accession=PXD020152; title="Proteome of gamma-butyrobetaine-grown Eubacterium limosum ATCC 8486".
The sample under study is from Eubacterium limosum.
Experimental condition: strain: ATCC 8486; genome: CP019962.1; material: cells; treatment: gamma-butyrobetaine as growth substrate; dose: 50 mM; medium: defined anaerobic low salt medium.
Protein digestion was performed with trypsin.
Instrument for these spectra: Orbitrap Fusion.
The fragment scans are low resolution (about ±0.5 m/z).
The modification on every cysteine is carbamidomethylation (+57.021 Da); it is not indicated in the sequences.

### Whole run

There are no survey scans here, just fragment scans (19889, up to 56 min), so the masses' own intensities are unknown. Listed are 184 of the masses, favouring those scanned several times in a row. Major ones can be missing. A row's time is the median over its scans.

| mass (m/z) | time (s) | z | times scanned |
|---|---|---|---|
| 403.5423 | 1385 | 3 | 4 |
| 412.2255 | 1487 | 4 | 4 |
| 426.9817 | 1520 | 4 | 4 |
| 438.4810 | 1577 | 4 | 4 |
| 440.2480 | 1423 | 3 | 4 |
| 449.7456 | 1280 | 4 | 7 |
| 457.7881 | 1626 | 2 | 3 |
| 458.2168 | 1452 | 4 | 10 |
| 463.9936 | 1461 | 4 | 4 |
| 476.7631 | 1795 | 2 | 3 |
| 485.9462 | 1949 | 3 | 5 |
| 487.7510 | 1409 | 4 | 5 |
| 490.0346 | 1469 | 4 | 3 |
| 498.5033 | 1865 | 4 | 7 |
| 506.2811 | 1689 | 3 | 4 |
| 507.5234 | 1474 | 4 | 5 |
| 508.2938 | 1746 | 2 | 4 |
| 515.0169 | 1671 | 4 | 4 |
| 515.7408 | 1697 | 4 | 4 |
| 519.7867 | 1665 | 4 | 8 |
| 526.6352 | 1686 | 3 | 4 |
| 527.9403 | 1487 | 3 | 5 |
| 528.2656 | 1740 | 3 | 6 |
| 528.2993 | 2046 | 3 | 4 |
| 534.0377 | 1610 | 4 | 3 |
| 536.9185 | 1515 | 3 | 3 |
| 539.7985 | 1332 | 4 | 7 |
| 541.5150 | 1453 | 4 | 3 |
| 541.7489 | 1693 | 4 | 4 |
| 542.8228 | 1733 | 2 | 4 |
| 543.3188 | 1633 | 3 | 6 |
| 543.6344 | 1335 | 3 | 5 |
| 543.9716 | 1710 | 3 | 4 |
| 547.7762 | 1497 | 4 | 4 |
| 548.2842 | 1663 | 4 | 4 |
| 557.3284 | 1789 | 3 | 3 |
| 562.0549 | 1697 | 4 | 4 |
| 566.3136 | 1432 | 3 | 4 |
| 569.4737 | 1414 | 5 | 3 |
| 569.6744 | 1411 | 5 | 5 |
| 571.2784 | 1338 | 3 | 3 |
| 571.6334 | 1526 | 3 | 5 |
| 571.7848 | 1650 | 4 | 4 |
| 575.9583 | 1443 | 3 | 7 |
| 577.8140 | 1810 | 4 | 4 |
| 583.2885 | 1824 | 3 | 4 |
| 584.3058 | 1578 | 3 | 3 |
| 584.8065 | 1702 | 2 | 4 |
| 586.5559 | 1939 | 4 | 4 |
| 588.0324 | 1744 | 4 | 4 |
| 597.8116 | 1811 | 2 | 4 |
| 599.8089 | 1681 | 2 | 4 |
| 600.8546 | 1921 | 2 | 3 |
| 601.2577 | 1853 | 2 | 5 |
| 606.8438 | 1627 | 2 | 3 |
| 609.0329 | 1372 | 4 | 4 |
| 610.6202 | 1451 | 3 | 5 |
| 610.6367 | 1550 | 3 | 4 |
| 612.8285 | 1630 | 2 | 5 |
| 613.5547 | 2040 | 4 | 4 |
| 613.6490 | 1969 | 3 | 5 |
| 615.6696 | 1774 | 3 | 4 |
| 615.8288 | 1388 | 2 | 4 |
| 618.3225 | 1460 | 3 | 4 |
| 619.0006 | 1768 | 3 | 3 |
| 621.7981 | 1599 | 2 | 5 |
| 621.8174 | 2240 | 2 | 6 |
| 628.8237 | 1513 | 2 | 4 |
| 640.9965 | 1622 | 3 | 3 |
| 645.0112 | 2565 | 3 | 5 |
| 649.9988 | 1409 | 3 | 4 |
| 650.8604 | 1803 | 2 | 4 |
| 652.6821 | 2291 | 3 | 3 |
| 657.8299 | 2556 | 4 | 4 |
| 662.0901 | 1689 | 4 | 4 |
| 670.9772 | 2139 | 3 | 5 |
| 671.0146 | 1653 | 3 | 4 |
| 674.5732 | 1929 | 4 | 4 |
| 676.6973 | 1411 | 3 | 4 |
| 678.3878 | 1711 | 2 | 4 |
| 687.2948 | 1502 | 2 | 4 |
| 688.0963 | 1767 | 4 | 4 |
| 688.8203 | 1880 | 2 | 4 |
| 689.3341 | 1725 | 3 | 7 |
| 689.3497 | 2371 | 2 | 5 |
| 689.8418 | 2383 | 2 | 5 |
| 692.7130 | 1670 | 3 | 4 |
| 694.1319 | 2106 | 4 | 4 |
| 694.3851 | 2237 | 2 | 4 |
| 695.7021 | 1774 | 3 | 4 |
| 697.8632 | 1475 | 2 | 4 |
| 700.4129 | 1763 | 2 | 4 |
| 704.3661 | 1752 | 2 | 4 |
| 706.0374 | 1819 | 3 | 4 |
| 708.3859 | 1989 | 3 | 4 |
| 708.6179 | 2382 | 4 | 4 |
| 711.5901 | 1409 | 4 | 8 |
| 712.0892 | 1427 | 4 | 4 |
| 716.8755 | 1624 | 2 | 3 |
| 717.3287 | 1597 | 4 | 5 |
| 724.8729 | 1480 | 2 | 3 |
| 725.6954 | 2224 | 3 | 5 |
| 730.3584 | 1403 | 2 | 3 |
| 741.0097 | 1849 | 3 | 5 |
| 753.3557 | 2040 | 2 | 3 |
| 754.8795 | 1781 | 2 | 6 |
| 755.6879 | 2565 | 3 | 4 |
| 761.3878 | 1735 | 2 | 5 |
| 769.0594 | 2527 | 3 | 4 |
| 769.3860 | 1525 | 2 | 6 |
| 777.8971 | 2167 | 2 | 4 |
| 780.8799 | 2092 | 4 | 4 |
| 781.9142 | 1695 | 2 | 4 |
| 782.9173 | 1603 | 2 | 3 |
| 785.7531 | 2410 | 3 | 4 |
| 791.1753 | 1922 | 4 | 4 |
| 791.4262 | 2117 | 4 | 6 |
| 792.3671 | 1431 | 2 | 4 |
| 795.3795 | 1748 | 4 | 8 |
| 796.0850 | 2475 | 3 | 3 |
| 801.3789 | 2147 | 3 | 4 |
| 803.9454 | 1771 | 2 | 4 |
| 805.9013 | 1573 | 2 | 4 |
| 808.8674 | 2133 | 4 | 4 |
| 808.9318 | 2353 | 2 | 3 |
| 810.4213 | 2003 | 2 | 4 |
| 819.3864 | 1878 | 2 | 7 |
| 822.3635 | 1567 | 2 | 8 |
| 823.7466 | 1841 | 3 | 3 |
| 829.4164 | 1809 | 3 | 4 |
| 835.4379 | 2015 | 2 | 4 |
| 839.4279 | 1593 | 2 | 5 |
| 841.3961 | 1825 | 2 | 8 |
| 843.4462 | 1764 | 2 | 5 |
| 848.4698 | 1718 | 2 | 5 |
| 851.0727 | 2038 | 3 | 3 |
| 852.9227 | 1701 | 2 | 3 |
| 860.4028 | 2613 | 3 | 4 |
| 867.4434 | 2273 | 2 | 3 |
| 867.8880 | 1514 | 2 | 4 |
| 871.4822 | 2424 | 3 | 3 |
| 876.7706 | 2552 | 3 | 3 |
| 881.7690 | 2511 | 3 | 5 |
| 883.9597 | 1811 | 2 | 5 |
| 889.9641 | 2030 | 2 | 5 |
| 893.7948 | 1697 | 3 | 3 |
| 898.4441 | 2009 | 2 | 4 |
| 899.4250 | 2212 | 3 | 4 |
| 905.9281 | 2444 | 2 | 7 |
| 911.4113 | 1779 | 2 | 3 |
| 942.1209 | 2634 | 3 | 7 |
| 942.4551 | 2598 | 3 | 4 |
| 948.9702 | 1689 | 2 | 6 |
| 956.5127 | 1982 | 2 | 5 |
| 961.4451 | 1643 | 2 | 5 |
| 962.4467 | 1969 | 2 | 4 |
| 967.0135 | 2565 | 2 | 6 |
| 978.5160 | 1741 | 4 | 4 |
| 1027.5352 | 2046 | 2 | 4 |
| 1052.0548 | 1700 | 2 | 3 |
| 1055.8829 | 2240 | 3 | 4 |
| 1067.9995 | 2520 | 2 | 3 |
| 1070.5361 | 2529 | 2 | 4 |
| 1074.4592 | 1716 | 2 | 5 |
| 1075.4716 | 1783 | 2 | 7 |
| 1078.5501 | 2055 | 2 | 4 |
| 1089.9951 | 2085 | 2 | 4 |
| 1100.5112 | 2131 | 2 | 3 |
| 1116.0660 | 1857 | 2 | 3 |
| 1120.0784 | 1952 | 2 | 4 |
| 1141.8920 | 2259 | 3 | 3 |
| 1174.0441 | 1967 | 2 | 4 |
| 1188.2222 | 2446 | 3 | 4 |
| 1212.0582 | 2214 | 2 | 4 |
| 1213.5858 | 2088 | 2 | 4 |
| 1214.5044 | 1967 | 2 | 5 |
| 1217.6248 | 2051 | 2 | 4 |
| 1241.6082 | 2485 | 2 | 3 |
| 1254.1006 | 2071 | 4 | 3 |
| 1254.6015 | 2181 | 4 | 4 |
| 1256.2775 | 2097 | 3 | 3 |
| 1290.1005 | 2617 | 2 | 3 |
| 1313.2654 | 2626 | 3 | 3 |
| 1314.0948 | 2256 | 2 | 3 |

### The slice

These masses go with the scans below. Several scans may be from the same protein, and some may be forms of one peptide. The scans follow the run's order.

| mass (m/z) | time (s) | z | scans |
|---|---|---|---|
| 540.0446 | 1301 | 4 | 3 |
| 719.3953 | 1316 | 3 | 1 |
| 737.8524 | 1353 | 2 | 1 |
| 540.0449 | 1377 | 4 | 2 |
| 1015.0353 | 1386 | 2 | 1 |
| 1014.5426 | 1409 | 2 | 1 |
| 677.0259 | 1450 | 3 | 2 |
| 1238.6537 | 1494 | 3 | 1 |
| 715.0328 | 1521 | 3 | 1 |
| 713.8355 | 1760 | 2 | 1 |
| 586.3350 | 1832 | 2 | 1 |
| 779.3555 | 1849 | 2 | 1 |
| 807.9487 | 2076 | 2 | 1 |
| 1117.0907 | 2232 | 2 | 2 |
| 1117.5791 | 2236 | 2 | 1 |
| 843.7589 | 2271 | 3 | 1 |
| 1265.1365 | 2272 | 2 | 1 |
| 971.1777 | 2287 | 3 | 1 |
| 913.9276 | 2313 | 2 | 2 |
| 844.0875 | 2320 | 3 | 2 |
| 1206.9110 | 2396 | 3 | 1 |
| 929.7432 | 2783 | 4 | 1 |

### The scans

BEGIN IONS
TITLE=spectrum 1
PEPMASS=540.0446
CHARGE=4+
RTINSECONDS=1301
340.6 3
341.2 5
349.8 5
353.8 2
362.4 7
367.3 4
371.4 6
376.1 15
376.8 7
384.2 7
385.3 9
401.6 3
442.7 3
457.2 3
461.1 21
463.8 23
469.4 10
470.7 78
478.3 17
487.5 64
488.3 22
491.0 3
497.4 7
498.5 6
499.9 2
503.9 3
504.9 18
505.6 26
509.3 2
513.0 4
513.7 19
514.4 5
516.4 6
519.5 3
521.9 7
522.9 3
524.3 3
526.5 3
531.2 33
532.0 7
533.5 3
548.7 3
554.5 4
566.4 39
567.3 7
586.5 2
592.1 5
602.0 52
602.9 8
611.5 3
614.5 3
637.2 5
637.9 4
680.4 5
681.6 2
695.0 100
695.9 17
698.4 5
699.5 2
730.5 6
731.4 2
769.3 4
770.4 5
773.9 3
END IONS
Fragment ions:
566.4	y11++
695.0	y14++ +N(+0.98)AA
463.8	y14+++
487.5	y15+++ +A
698.4	b7
385.3	b8++ +A
478.3	b10++ +N(+0.98)A
513.7	b11++ +A
504.9	b11-H2O++
602.0	y12++ or y5
699.5	b7 isotope
Suggested sequence: KAAILNSAN(+0.98)AAAANTTAKPETK
Assignment confidence: 0.85
Could also be: KAAILNSANAAAAN(+0.98)TTAKPETK (0.05)

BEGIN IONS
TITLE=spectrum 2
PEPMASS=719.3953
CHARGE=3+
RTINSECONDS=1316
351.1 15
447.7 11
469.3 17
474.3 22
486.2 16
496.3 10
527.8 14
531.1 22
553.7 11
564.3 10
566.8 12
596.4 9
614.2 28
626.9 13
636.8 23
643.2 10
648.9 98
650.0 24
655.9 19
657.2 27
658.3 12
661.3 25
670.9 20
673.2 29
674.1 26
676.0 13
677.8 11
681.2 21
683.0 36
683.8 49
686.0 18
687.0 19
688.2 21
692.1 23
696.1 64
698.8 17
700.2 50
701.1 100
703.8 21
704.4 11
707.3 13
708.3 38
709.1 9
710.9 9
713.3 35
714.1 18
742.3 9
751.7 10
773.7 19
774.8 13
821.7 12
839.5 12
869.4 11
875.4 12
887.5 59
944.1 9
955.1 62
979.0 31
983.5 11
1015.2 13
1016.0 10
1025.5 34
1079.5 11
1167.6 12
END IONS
Fragment ions:
474.3	y4
673.2	y6 +AK
875.4	y8 +TT
773.7	y16++
887.5	y18++ +LN
979.0	y20++ +AI
1025.5	b11
1167.6	b13 +AA
692.1	b15++ +NT
742.3	b16++ +T
955.1	b20++
683.0	b15-H2O++
713.3	precursor-H2O+++
Suggested sequence: KAAILNSANAAAANTTAKPETK
Assignment confidence: 0.99
Could also be: none found

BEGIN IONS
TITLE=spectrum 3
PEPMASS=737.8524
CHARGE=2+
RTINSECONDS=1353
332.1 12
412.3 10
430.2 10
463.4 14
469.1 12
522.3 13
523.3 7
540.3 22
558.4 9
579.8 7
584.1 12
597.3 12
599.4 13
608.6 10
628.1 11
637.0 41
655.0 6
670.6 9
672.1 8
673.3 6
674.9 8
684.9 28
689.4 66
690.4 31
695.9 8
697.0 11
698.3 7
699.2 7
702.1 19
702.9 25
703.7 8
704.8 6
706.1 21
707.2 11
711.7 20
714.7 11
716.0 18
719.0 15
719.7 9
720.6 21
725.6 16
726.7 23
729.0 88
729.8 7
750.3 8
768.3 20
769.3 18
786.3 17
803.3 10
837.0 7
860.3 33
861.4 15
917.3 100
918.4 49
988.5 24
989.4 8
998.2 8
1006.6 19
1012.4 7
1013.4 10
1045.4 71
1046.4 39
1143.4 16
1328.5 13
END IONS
Fragment ions:
332.1	y3 +GQK
689.4	y6 +PEM
803.3	y7 +N
860.3	y8 +G
917.3	y9 +G
988.5	y10 +A
1045.4	y11 +G
579.8	y12++ +L
637.0	y14++ +GG
430.2	b5
558.4	b7 +GA
786.3	b10 +GGN
1012.4	b12 +PE
1143.4	b13 +M
1328.5	b15 +GQ
469.1	b6-H2O
540.3	b7-H2O
597.3	b8-H2O
768.3	b10-H2O
729.0	precursor-H2O++
690.4	y6 isotope
861.4	y8 isotope
918.4	y9 isotope
989.4	y10 isotope
1046.4	y11 isotope
Suggested sequence: TTGGLGAGGNPEMGQK
Assignment confidence: 0.99
Could also be: none found

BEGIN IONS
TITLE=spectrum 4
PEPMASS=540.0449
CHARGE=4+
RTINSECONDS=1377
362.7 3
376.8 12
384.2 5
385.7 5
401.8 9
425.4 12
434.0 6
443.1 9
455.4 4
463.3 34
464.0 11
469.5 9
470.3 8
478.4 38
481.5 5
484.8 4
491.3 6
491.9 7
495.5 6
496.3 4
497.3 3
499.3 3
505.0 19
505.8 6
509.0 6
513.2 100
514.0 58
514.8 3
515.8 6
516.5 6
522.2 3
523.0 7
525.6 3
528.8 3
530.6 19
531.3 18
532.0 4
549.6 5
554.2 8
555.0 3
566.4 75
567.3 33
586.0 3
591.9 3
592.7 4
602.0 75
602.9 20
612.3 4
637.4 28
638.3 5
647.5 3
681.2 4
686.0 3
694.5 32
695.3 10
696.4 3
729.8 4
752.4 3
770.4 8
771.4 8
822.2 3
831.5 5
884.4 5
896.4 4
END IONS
The same precursor as scan 1. A modification may sit on another residue here, which would move the fragments between the two sites. Recurring here: scan 1's b10++, b11++, y11++ and y14++.
Fragment ions:
376.8	y3 +ETK
602.0	y5 +KP
530.6	y10++
566.4	y11++ +A
425.4	y13+++ +AA
694.5	y14++ +N
463.3	y14+++
554.2	y17+++ +N(+0.98)SA
612.3	b6
884.4	b9 +SAN
478.4	b10++ +A
514.0	b11++ +A
505.0	b11-NH3++ or b11-H2O++
637.4	y13++ or b20+++
602.9	y5 isotope
Suggested sequence: KAAILN(+0.98)SANAAAANTTAKPETK
Assignment confidence: 0.95
Could also be: none found

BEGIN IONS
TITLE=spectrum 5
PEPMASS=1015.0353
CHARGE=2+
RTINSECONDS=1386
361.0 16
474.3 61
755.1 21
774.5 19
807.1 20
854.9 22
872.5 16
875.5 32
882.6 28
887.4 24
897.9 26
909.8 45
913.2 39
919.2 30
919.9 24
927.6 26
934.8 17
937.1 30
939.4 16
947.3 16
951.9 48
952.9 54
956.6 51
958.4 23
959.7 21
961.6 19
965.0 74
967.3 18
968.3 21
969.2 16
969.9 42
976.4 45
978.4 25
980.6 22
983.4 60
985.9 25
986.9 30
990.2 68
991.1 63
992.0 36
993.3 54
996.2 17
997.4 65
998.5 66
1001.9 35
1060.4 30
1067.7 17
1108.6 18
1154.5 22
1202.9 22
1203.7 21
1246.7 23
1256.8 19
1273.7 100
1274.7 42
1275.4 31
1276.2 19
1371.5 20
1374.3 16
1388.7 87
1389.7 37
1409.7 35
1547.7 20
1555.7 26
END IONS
Against scan 2, the neutral mass is about 127.11 Da lighter. Recurring here: that scan's y4, y8 and y18++.
Fragment ions:
474.3	y4
774.5	y7 +TAK
875.5	y8 +T
1274.7	y13
1388.7	y14 +N
887.4	y18++
1154.5	b13
1555.7	b17
1409.7	b16-H2O
1389.7	y14 isotope
Suggested sequence: AAILNSANAAAAN(+0.98)TTAKPETK
Assignment confidence: 0.75
Could also be: AAILNSAN(+0.98)AAAANTTAKPETK (0.20)

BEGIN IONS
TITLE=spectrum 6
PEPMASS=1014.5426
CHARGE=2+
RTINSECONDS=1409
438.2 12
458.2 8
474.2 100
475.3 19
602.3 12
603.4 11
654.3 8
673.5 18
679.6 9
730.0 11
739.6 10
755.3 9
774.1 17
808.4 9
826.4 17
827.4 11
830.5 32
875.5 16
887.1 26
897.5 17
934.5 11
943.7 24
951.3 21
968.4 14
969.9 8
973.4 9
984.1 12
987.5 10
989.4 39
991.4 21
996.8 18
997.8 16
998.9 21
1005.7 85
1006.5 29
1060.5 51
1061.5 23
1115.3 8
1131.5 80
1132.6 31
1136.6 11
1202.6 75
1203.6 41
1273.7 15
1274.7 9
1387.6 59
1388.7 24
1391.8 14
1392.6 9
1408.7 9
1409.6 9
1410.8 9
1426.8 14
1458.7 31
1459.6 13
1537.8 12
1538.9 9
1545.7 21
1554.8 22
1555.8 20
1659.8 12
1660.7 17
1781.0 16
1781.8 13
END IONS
Compared with scan 2, this peptide measures about 128.09 Da lighter. Recurring here: that scan's y4, y6, y8 and y18++. Shifted by that mass: scan 2's b11 to 897.5 (b10 here).
Fragment ions:
474.2	y4
602.3	y5 +K
673.5	y6 +A
875.5	y8 +TT
989.4	y9 +N
1060.5	y10 +A
1131.5	y11 +A
1202.6	y12 +A
1273.7	y13 +A
1387.6	y14 +N
1458.7	y15 +A
730.0	y15++
1545.7	y16 +S
1659.8	y17 +N
830.5	y17++
887.1	y18++ +L
943.7	y19++ +I
755.3	b8
826.4	b9 +A
897.5	b10 +A
968.4	b11 +A
1554.8	b17
1781.0	b19 +PE
808.4	b9-H2O
1136.6	b13-NH3
1408.7	b16-H2O
1537.8	b17-NH3
1005.7	precursor-H2O++
475.3	y4 isotope
827.4	b9 isotope
1061.5	y10 isotope
1132.6	y11 isotope
1203.6	y12 isotope
1274.7	y13 isotope
1388.7	y14 isotope
1459.6	y15 isotope
1538.9	b17-NH3 isotope
1555.8	b17 isotope
Suggested sequence: AAILNSANAAAANTTAKPETK
Assignment confidence: 0.99
Could also be: none found

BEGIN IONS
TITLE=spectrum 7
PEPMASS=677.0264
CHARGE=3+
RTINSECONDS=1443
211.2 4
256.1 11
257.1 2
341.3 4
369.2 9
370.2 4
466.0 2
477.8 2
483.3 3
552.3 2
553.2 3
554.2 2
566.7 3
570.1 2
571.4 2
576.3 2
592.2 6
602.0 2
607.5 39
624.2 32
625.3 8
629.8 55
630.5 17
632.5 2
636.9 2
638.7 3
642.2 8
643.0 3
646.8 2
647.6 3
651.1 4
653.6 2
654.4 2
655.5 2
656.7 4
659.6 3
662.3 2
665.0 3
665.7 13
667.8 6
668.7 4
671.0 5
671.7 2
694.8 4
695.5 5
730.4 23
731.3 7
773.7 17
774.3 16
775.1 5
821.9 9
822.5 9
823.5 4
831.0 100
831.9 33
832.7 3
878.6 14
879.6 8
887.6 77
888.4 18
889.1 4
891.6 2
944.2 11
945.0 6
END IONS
Against scan 6, this peptide measures about 0.99 Da heavier. The peaks in common include scan 6's y15++, y17++ and y18++.
Fragment ions:
774.3	y7
566.7	y11++
694.8	y14++ +NAA
730.4	y15++ +A
773.7	y16++ +S
831.0	y17++ +N
887.6	y18++ +L
944.2	y19++ +I
629.8	y19+++
256.1	b3 +AAI
369.2	b4 +L
483.3	b5 +N
821.9	y17-H2O++
878.6	y18-H2O++
553.2	b6-NH3
Suggested sequence: AAILNSANAAAAN(+0.98)TTAKPETK
Assignment confidence: 0.50
Could also be: AAILNSAN(+0.98)AAAANTTAKPETK (0.35)

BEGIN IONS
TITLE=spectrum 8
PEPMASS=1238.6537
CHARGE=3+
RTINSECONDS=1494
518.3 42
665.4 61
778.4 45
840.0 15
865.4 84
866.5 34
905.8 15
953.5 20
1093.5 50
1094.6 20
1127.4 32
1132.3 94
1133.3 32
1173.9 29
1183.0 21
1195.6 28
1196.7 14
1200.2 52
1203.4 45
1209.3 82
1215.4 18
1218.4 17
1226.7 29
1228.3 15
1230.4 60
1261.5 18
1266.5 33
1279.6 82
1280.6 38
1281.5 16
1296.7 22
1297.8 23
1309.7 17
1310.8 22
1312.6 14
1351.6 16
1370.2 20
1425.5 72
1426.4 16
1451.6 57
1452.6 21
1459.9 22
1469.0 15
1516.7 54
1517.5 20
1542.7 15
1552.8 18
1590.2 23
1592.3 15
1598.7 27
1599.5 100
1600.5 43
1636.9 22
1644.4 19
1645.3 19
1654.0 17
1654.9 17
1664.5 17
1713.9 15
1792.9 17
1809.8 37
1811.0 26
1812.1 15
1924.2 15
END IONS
Fragment ions:
518.3	y4
665.4	y5 +F
778.4	y6 +L
865.4	y7 +S
1093.5	y9 +DL
1279.6	y11 +GE
1451.6	y13 +TA
840.0	y15++ +NI
1203.4	y23++
1644.4	y31++
1792.9	y34++ +AIL
1309.7	b12
1654.0	b16
1809.8	b18 +GV
905.8	b18++
1132.3	b22++
1183.0	b23++ +T
1218.4	b24++ +A
1425.5	b28++
1469.0	b29++ +S
1598.7	b31++ +LF
1209.3	b24-H2O++
1459.9	b29-H2O++
1592.3	y30-NH3++ or y30-H2O++
866.5	y7 isotope
1094.6	y9 isotope
1280.6	y11 isotope
1452.6	y13 isotope
1654.9	b16 isotope
1811.0	b18 isotope
Suggested sequence: EAILSPLLETEIDGATGVLLNITAGEDLSLFEVDR
Assignment confidence: 0.90
Could also be: none found

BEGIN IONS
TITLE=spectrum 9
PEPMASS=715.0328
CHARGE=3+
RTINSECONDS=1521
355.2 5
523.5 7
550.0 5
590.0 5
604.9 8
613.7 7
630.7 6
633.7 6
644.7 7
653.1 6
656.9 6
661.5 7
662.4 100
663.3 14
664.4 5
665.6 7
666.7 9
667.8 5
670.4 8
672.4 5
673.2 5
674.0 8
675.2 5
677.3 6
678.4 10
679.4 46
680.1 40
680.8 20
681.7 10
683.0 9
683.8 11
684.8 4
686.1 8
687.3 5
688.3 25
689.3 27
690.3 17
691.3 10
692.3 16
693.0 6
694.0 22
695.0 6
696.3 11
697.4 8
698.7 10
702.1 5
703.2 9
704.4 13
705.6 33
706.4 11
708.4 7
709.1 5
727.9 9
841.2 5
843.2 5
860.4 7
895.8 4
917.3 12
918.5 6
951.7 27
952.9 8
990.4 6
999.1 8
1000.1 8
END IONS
Relative to scan 3, this peptide measures about 668.39 Da heavier. The peaks in common include scan 3's y6, y8 and y9.
Fragment ions:
689.3	y6
860.4	y8 +GN
917.3	y9 +G
687.3	y15++
951.7	y20++
355.2	b3 +LQI
550.0	b11++
727.9	b16++
999.1	b21++
678.4	y15-H2O++
918.5	y9 isotope
Suggested sequence: LQIGEKTTGGLGAGGNPEMGQK
Assignment confidence: 0.90
Could also be: none found

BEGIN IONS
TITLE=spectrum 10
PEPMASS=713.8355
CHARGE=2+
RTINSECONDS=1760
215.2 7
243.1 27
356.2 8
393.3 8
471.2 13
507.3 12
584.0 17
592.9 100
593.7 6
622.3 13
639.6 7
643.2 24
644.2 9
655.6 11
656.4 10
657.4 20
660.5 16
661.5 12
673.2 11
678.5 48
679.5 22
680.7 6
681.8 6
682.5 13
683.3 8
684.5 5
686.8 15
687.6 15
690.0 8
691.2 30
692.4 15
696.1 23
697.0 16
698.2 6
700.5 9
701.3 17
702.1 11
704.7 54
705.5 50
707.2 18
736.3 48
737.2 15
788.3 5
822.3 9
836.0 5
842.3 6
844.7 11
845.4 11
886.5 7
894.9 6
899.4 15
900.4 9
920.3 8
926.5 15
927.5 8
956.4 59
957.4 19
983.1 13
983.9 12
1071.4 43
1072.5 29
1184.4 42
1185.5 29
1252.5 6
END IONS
Fragment ions:
507.3	y4
622.3	y5 +D
736.3	y6 +N
899.4	y7 +Y
956.4	y8 +G
1071.4	y9 +D
1184.4	y10 +L
592.9	y10++
657.4	y11++ +E
243.1	b2 +IE
356.2	b3 +L
471.2	b4 +D
691.2	b6 +GY
920.3	b8 +ND
1252.5	b11 +NFA
673.2	b6-H2O
788.3	b7-NH3
215.2	a2
704.7	precursor-H2O++
692.4	b6 isotope
737.2	y6 isotope
900.4	y7 isotope
957.4	y8 isotope
1072.5	y9 isotope
1185.5	y10 isotope
Suggested sequence: IELDGYNDNFAR
Assignment confidence: 0.99
Could also be: none found

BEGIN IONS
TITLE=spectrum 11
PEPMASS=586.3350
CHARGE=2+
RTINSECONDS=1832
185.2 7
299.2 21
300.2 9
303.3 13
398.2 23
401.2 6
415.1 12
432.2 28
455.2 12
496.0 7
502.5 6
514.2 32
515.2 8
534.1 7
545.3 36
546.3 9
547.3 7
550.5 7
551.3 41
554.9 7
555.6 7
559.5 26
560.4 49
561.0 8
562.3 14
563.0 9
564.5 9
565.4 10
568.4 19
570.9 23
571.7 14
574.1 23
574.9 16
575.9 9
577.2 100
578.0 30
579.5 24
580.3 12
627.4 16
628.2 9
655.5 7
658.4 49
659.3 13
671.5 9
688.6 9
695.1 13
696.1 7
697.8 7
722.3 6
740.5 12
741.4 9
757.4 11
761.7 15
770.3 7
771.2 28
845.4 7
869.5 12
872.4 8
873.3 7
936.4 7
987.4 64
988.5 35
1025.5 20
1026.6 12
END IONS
Fragment ions:
432.2	y4
545.3	y5 +L
658.4	y6 +L
757.4	y7 +V
872.4	y8 +D
987.4	y9 +D
185.2	b2 +LA
415.1	b4 +DD
514.2	b5 +V
627.4	b6 +L
869.5	b8 +LQ(+0.98)
1025.5	b10 +GV
722.3	b7-H2O
740.5	b7 or y7-NH3
577.2	precursor-H2O++
515.2	b5 isotope
546.3	y5 isotope
659.3	y6 isotope
988.5	y9 isotope
1026.6	b10 isotope
Suggested sequence: LADDVLLQ(+0.98)GVK
Assignment confidence: 0.99
Could also be: none found

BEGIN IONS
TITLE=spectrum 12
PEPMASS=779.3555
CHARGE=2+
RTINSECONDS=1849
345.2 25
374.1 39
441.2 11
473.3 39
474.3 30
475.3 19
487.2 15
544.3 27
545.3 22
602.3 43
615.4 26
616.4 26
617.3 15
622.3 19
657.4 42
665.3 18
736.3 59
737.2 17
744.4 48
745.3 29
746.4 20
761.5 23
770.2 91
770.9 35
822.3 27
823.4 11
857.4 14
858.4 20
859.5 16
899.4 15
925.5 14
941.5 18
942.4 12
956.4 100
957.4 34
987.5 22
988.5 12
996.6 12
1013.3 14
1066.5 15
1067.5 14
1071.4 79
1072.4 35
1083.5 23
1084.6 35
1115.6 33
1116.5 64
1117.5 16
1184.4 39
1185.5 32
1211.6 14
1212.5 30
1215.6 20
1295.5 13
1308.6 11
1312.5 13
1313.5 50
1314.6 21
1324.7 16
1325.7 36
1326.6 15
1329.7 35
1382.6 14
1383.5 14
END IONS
Against scan 10, this peptide measures about 131.04 Da heavier. The peaks in common include that scan's y5, y6, y7, y8, y9, y10 and y11++. Shifted by that mass: scan 10's b2 to 374.1 (b3 here), b3 to 487.2 (b4 here), b4 to 602.3 (b5 here), b6 to 822.3 (b7 here).
Fragment ions:
622.3	y5
736.3	y6 +N
899.4	y7 +Y
956.4	y8 +G
1071.4	y9 +D
1184.4	y10 +L
1313.5	y11 +E
657.4	y11++
374.1	b3 +MIE
487.2	b4 +L
602.3	b5 +D
822.3	b7 +GY
1312.5	b11
1295.5	b11-NH3 or y11-H2O
770.2	precursor-H2O++
737.2	y6 isotope
823.4	b7 isotope
957.4	y8 isotope
1072.4	y9 isotope
1185.5	y10 isotope
1314.6	y11 isotope
Suggested sequence: MIELDGYNDNFAR
Assignment confidence: 0.99
Could also be: none found

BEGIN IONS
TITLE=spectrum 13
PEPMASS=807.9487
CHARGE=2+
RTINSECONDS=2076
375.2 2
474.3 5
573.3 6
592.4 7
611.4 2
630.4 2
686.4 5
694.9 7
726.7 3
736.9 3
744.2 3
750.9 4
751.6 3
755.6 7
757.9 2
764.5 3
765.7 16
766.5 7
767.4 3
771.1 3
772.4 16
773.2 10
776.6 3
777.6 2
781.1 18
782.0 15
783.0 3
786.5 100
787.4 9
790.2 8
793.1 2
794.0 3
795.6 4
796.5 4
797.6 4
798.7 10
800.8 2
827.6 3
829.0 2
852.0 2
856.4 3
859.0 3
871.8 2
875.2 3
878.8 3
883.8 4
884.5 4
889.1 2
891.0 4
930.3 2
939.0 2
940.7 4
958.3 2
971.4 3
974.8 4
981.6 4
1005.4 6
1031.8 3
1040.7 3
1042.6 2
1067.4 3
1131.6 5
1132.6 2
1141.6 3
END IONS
Fragment ions:
375.2	y3 +EAR
474.3	y4 +V
573.3	y5 +V
686.4	y6 +L
1131.6	y10
1042.6	b10
1141.6	b11 +V
1132.6	y10 isotope
Suggested sequence: IISGLCDGLLVVEAR
Assignment confidence: 0.90
Could also be: none found

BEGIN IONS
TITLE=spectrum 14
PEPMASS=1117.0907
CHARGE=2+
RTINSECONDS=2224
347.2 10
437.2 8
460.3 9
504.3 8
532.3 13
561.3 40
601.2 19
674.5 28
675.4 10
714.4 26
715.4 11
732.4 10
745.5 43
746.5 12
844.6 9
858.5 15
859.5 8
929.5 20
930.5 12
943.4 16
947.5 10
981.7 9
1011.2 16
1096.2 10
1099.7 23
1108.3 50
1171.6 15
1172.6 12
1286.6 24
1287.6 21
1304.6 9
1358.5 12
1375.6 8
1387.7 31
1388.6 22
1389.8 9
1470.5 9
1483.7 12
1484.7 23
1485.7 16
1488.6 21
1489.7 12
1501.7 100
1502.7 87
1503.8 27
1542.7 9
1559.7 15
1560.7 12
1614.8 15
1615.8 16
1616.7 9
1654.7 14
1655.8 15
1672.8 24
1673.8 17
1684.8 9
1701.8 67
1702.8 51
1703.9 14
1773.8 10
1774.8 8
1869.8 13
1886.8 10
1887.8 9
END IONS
Fragment ions:
347.2	y3 +AEK
460.3	y4 +L
561.3	y5 +T
674.5	y6 +L
745.5	y7 +A
858.5	y8 +L
929.5	y9 +A
1171.6	y11 +NQ
1286.6	y12 +D
1387.7	y13 +T
1501.7	y14 +N
1614.8	y15 +I
1701.8	y16 +S
981.7	y18++ +FI
532.3	b5
732.4	b7 +SI
947.5	b9 +NT
1304.6	b12 +DNQ
1375.6	b13 +A
1488.6	b14 +L
1559.7	b15 +A
1672.8	b16 +L
1773.8	b17 +T
1886.8	b18 +L
1483.7	y14-H2O
1484.7	y14-NH3
1684.8	y16-NH3
601.2	b6-H2O
714.4	b7-H2O
1358.5	b13-NH3
1542.7	b15-NH3
1654.7	b16-H2O
1869.8	b18-NH3
504.3	a5
1108.3	precursor-H2O++
675.4	y6 isotope
715.4	b7-H2O isotope
746.5	y7 isotope
859.5	y8 isotope
930.5	y9 isotope
1172.6	y11 isotope
1287.6	y12 isotope
1388.6	y13 isotope
1485.7	y14-NH3 isotope
1489.7	b14 isotope
1502.7	y14 isotope
1560.7	b15 isotope
1615.8	y15 isotope
1673.8	b16 isotope
1702.8	y16 isotope
1774.8	b17 isotope
1887.8	b18 isotope
Suggested sequence: GVDFISINTDNQALALTLAEK
Assignment confidence: 0.99
Could also be: none found

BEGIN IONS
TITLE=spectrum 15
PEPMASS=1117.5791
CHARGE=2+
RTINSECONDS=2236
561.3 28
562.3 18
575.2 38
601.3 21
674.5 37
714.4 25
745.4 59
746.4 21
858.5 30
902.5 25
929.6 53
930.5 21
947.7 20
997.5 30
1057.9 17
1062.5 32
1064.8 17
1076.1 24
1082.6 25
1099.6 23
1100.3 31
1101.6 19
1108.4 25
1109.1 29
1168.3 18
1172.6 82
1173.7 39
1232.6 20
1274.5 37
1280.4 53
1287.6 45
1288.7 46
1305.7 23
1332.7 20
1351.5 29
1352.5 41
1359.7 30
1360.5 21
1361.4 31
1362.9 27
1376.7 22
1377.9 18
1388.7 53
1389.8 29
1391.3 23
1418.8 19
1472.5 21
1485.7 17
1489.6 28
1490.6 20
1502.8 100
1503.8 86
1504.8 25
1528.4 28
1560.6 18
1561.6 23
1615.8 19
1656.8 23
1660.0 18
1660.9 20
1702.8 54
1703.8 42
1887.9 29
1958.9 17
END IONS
Against scan 14, this peptide measures about 0.98 Da heavier. Shared peaks include that scan's y5, y6, y7, y8 and y9.
Fragment ions:
561.3	y5
674.5	y6 +L
745.4	y7 +A
858.5	y8 +L
929.6	y9 +A
1172.6	y11 +N(+0.98)Q
1287.6	y12 +D
1388.7	y13 +T
1502.8	y14 +N
1615.8	y15 +I
1702.8	y16 +S
1062.5	b10
1305.7	b12 +N(+0.98)Q
1489.6	b14 +AL
1560.6	b15 +A
1887.9	b18 +LTL
1958.9	b19 +A
1485.7	y14-NH3
601.3	b6-H2O
714.4	b7-H2O
1656.8	b16-NH3
1108.4	precursor-H2O++
746.4	y7 isotope
1173.7	y11 isotope
1288.7	y12 isotope
1389.8	y13 isotope
1490.6	b14 isotope
1503.8	y14 isotope
1703.8	y16 isotope
Suggested sequence: GVDFISINTDN(+0.98)QALALTLAEK
Assignment confidence: 0.85
Could also be: GVDFISINTDNQ(+0.98)ALALTLAEK (0.10)

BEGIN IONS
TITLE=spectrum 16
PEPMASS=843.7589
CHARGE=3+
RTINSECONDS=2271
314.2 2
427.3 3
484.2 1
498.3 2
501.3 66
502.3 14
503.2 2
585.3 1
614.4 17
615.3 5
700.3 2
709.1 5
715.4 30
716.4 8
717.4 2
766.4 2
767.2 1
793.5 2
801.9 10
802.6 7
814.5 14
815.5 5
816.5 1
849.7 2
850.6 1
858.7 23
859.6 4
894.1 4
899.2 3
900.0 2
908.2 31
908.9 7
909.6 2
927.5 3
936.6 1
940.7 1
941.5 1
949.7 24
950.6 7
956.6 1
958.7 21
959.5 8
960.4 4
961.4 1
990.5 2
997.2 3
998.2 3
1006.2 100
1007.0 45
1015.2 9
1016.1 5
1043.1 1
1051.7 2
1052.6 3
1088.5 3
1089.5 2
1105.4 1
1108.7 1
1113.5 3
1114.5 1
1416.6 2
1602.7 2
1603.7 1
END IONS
Fragment ions:
501.3	y4
614.4	y5 +I
715.4	y6 +T
814.5	y7 +V
927.5	y8 +L
1113.5	y10 +DA
314.2	b3 +NAQ
427.3	b4 +I
498.3	b5 +A
585.3	b6 +S
700.3	b7 +D
1088.5	b10 +FLQ
709.1	b13++ +DNV
1602.7	b15 +DA
801.9	b15++
858.7	b16++ +L
908.2	b17++ +V
958.7	b18++ +T
1015.2	b19++ +I
909.6	y8-H2O
949.7	b18-H2O++
1006.2	b19-H2O++
502.3	y4 isotope
615.3	y5 isotope
716.4	y6 isotope
815.5	y7 isotope
1089.5	b10 isotope
1114.5	y10 isotope
1603.7	b15 isotope
Suggested sequence: NAQIASDFLQDNVDALVTIPNDR
Assignment confidence: 0.99
Could also be: none found

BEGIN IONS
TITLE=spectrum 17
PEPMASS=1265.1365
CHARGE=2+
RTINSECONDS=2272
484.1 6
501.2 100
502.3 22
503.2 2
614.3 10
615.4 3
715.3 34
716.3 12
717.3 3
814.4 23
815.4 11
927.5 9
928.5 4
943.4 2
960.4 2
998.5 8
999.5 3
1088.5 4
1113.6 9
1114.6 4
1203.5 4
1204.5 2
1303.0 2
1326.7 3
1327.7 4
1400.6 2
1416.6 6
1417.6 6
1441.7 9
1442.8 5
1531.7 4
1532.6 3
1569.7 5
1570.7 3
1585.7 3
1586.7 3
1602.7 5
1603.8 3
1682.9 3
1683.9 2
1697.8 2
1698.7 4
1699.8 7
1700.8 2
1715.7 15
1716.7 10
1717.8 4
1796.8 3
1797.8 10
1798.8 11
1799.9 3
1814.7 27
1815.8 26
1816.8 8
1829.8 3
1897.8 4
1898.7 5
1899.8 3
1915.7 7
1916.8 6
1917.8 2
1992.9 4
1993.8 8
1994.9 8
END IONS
The same neutral mass as scan 16, in a different charge state and at about the same time. Recurring here: scan 16's b10, b15, y4, y5, y6, y7, y8 and y10.
Fragment ions:
501.2	y4
614.3	y5 +I
715.3	y6 +T
814.4	y7 +V
927.5	y8 +L
998.5	y9 +A
1113.6	y10 +D
1326.7	y12 +NV
1441.7	y13 +D
1569.7	y14 +Q
1682.9	y15 +L
1829.8	y16 +F
960.4	b9
1088.5	b10 +Q
1203.5	b11 +D
1416.6	b13 +NV
1531.7	b14 +D
1602.7	b15 +A
1715.7	b16 +L
1814.7	b17 +V
484.1	y4-NH3
943.4	b9-NH3
1585.7	b15-NH3
1697.8	b16-H2O
1698.7	b16-NH3
1796.8	b17-H2O
1797.8	b17-NH3
1897.8	b18-H2O
502.3	y4 isotope
615.4	y5 isotope
716.3	y6 isotope
815.4	y7 isotope
928.5	y8 isotope
999.5	y9 isotope
1114.6	y10 isotope
1204.5	b11 isotope
1417.6	b13 isotope
1442.8	y13 isotope
1532.6	b14 isotope
1570.7	y14 isotope
1586.7	b15-NH3 isotope
1603.8	b15 isotope
1683.9	y15 isotope
1716.7	b16 isotope
1798.8	b17-NH3 isotope
1815.8	b17 isotope
Suggested sequence: NAQIASDFLQDNVDALVTIPNDR
Assignment confidence: 0.99
Could also be: none found

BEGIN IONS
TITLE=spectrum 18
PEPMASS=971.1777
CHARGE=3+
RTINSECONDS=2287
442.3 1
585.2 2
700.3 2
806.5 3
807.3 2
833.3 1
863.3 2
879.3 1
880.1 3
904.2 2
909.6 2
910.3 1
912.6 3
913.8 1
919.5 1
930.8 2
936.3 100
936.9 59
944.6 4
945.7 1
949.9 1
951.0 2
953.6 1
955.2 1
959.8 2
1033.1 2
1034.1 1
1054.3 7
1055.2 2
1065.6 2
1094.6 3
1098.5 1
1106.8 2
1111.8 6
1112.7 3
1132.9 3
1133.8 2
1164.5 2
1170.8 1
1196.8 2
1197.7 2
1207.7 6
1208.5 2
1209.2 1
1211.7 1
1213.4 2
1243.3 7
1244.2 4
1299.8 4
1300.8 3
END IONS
Fragment ions:
912.6	y16++
1033.1	y18++ +LQ
1207.7	y21++ +SDF
1243.3	y22++ +A
1299.8	y23++ +I
1111.8	b21-H2O++
Suggested sequence: NAQIASDFLQDNVDALVTIPNDRLLR
Assignment confidence: 0.90
Could also be: none found

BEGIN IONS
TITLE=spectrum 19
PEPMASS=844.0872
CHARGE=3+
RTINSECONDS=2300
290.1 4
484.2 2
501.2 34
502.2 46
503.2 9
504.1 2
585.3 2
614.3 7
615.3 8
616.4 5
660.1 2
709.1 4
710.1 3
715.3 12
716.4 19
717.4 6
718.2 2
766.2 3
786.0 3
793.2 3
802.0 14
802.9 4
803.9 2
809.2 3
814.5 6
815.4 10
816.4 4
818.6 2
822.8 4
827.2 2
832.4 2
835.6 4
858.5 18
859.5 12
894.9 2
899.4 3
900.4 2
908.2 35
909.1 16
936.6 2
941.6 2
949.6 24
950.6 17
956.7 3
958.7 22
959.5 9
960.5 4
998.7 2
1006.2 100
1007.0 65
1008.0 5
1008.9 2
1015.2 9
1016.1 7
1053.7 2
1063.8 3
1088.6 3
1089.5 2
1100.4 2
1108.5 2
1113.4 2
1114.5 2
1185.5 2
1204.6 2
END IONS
Against scan 16, this peptide measures about 0.98 Da heavier. Shared peaks include that scan's b6, b10, b13++, b15++, b16++, b17++, b18++ and b19++.
Fragment ions:
290.1	y2 +DR
502.2	y4 +PN(+0.98)
615.3	y5 +I
716.4	y6 +T
815.4	y7 +V
786.0	y14++
585.3	b6
1088.6	b10
709.1	b13++ +DNV
802.0	b15++ +DA
858.5	b16++ +L
908.2	b17++ +V
958.7	b18++ +T
1015.2	b19++ +I
1063.8	b20++ +P
949.6	b18-H2O++
1006.2	b19-H2O++
503.2	y4 isotope
717.4	y6 isotope
816.4	y7 isotope
1089.5	b10 isotope
Suggested sequence: NAQIASDFLQDNVDALVTIPN(+0.98)DR
Assignment confidence: 0.80
Could also be: none found

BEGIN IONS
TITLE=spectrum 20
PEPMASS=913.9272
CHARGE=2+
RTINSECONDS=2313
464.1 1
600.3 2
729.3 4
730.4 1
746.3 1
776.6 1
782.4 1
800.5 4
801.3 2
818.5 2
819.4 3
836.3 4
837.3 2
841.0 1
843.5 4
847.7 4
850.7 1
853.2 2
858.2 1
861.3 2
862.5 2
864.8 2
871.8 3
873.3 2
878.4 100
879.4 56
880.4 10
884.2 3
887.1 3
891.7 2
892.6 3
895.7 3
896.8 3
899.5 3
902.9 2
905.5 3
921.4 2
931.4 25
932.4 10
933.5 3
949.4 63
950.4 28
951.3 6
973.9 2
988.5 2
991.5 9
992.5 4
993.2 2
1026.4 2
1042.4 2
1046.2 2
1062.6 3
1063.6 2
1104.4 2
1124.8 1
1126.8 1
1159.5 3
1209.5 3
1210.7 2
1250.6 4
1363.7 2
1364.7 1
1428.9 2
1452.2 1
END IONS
Fragment ions:
878.4	y8
991.5	y9 +I
1062.6	y10 +A
1209.5	y11 +F
836.3	b9
949.4	b10 +I
1250.6	b13 +PGF
931.4	b10-H2O
837.3	b9 isotope
879.4	y8 isotope
932.4	b10-H2O isotope
950.4	b10 isotope
992.5	y9 isotope
1063.6	y10 isotope
1210.7	y11 isotope
Suggested sequence: TTSAAGEFAIPGFLSNED
Assignment confidence: 0.90
Could also be: none found

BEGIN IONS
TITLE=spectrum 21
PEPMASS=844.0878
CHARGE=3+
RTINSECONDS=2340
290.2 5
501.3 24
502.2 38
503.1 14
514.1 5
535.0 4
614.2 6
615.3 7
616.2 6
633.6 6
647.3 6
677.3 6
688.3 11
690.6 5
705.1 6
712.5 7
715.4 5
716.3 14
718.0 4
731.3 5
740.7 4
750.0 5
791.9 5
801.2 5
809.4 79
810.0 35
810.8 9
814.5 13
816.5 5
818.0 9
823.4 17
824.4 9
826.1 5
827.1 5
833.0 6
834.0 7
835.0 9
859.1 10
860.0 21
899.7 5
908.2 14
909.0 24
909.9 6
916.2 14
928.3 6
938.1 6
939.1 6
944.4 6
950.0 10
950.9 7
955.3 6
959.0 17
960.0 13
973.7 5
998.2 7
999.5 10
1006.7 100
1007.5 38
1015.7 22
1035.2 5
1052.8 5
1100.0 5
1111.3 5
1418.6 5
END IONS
Compared with scan 17, this peptide measures about 0.98 Da heavier. Recurring here: scan 17's y4, y5, y6 and y7.
Fragment ions:
290.2	y2 +DR
501.3	y4 +PN
614.2	y5 +I
715.4	y6 +T
814.5	y7 +V
916.2	y16++
973.7	y17++ +D
1052.8	y19++ +AS
859.1	b16++
959.0	b18++ +VT
1015.7	b19++ +I
950.0	b18-H2O++
1006.7	b19-H2O++
Suggested sequence: NAQIASDFLQDN(+0.98)VDALVTIPNDR
Assignment confidence: 0.60
Could also be: NAQIASDFLQ(+0.98)DNVDALVTIPNDR (0.15)

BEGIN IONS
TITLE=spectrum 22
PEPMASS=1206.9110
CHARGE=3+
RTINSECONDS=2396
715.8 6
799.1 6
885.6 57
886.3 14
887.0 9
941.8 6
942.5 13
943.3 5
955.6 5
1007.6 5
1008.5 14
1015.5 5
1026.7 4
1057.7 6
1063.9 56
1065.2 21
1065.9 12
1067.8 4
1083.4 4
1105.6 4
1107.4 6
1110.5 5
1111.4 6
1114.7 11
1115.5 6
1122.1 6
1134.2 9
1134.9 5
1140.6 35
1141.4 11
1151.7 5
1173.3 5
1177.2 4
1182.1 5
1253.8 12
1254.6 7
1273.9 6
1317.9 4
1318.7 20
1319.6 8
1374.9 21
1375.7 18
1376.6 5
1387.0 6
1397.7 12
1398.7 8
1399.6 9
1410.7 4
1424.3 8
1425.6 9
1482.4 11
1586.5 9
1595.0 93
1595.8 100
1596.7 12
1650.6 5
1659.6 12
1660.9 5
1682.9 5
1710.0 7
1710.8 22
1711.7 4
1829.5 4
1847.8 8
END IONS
Fragment ions:
885.6	y15++
941.8	y16++ +L
1007.6	y17++ +M
1065.2	y18++ +D
1114.7	y19++ +V
1253.8	y21++ +DY
1374.9	y23++ +LE
1424.3	y24++ +V
1595.0	y27++ +PED
1063.9	y27+++
1659.6	y28++ +E
1710.0	y29++ +T
1140.6	y29+++
1173.3	y30+++ +V
1111.4	b10
1847.8	b16
1105.6	y19-H2O++
Suggested sequence: VVTEPEDVLEDYVDMLPQDTESFHNPISLER isolated at M+2
Assignment confidence: 0.85
Could also be: none found

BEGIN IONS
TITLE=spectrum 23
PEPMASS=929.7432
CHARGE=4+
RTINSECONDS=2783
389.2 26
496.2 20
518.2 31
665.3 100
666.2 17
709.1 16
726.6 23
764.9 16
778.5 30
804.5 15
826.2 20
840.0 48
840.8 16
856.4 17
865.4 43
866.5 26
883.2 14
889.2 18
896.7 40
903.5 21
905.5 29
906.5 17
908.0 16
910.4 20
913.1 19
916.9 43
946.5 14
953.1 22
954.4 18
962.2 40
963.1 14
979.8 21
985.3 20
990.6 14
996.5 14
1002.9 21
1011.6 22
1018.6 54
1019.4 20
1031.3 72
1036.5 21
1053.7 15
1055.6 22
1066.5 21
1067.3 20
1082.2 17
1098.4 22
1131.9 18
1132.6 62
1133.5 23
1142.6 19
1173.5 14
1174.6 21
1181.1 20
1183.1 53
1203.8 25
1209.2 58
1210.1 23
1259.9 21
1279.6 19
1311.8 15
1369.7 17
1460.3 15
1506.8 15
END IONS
Fragment ions:
389.2	y3 +VDR
518.2	y4 +E
665.3	y5 +F
778.5	y6 +L
865.4	y7 +S
1279.6	y11
840.0	y15++
1031.3	y19++
1259.9	y24++
856.4	b17++
905.5	b18++ +V
962.2	b19++ +L
1018.6	b20++ +L
1132.6	b22++ +NI
1183.1	b23++ +T
496.2	b5-H2O
1066.5	b21-H2O++
1209.2	b24-H2O++
896.7	b18-H2O++ or y16++
953.1	y17++ or b19-H2O++
666.2	y5 isotope
866.5	y7 isotope
Suggested sequence: EAILSPLLETEIDGATGVLLNITAGEDLSLFEVDR isolated at M+2
Assignment confidence: 0.85
Could also be: EAILSPLLETEIDGATGVLLN(+0.98)ITAGEDLSLFEVDR isolated at M+1 (0.05)

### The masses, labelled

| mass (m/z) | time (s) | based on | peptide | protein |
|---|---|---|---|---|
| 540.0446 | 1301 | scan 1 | KAAILNSAN(+0.98)AAAANTTAKPETK (site uncertain) | ftsZ |
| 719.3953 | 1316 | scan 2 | KAAILNSANAAAANTTAKPETK | ftsZ |
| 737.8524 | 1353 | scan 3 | TTGGLGAGGNPEMGQK | ftsZ |
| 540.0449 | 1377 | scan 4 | KAAILN(+0.98)SANAAAANTTAKPETK | ftsZ |
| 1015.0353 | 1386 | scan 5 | AAILNSANAAAAN(+0.98)TTAKPETK (site uncertain) | ftsZ |
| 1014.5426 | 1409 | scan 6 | AAILNSANAAAANTTAKPETK | ftsZ |
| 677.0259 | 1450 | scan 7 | AAILNSANAAAAN(+0.98)TTAKPETK (site uncertain) | ftsZ |
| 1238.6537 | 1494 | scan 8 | EAILSPLLETEIDGATGVLLNITAGEDLSLFEVDR | ftsZ |
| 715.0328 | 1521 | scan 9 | LQIGEKTTGGLGAGGNPEMGQK | ftsZ |
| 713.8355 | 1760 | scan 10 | IELDGYNDNFAR | ftsZ |
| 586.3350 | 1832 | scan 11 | LADDVLLQ(+0.98)GVK | ftsZ |
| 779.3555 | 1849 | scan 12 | MIELDGYNDNFAR | ftsZ |
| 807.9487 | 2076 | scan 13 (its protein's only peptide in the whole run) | IISGLCDGLLVVEAR | DNA processing protein DprA (A0AAC9QXR1) (rests on one peptide) |
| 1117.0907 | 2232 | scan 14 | GVDFISINTDNQALALTLAEK | ftsZ |
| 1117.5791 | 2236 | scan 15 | GVDFISINTDN(+0.98)QALALTLAEK (site uncertain) | ftsZ |
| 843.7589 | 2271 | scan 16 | NAQIASDFLQDNVDALVTIPNDR | ftsZ |
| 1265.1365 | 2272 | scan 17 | NAQIASDFLQDNVDALVTIPNDR | ftsZ |
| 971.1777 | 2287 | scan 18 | NAQIASDFLQDNVDALVTIPNDRLLR | ftsZ |
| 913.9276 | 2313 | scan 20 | TTSAAGEFAIPGFLSNED | ftsZ |
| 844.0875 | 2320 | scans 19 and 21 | NAQIASDFLQDNVDALVTIPN(+0.98)DR (uncertain) | ftsZ, if the peptide is right |
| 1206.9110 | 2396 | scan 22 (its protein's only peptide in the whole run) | VVTEPEDVLEDYVDMLPQDTESFHNPISLER isolated at M+2 | DNA processing protein DprA (A0AAC9QXR1) (rests on one peptide) |
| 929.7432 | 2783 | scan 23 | EAILSPLLETEIDGATGVLLNITAGEDLSLFEVDR isolated at M+2 | ftsZ |

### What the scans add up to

- Scans 1, 2, 3, 4, 5, 6, 7, 8, 9, 10, 11, 12, 14, 15, 16, 17, 18, 20 and 23: 12 peptides of Cell division protein FtsZ (ftsZ, A0AAC9QXG7). These scans cover residues 1-13, 37-57, 59-80, 146-171, 185-195, 243-277 and 325-364 of its 364 residues. Scans 19 and 21 may belong here too.
- Scans 13 and 22: 2 peptides of DNA processing protein DprA (B2M23_19145, A0AAC9QXR1). These scans cover residues 219-233 and 277-307 of its 368 residues.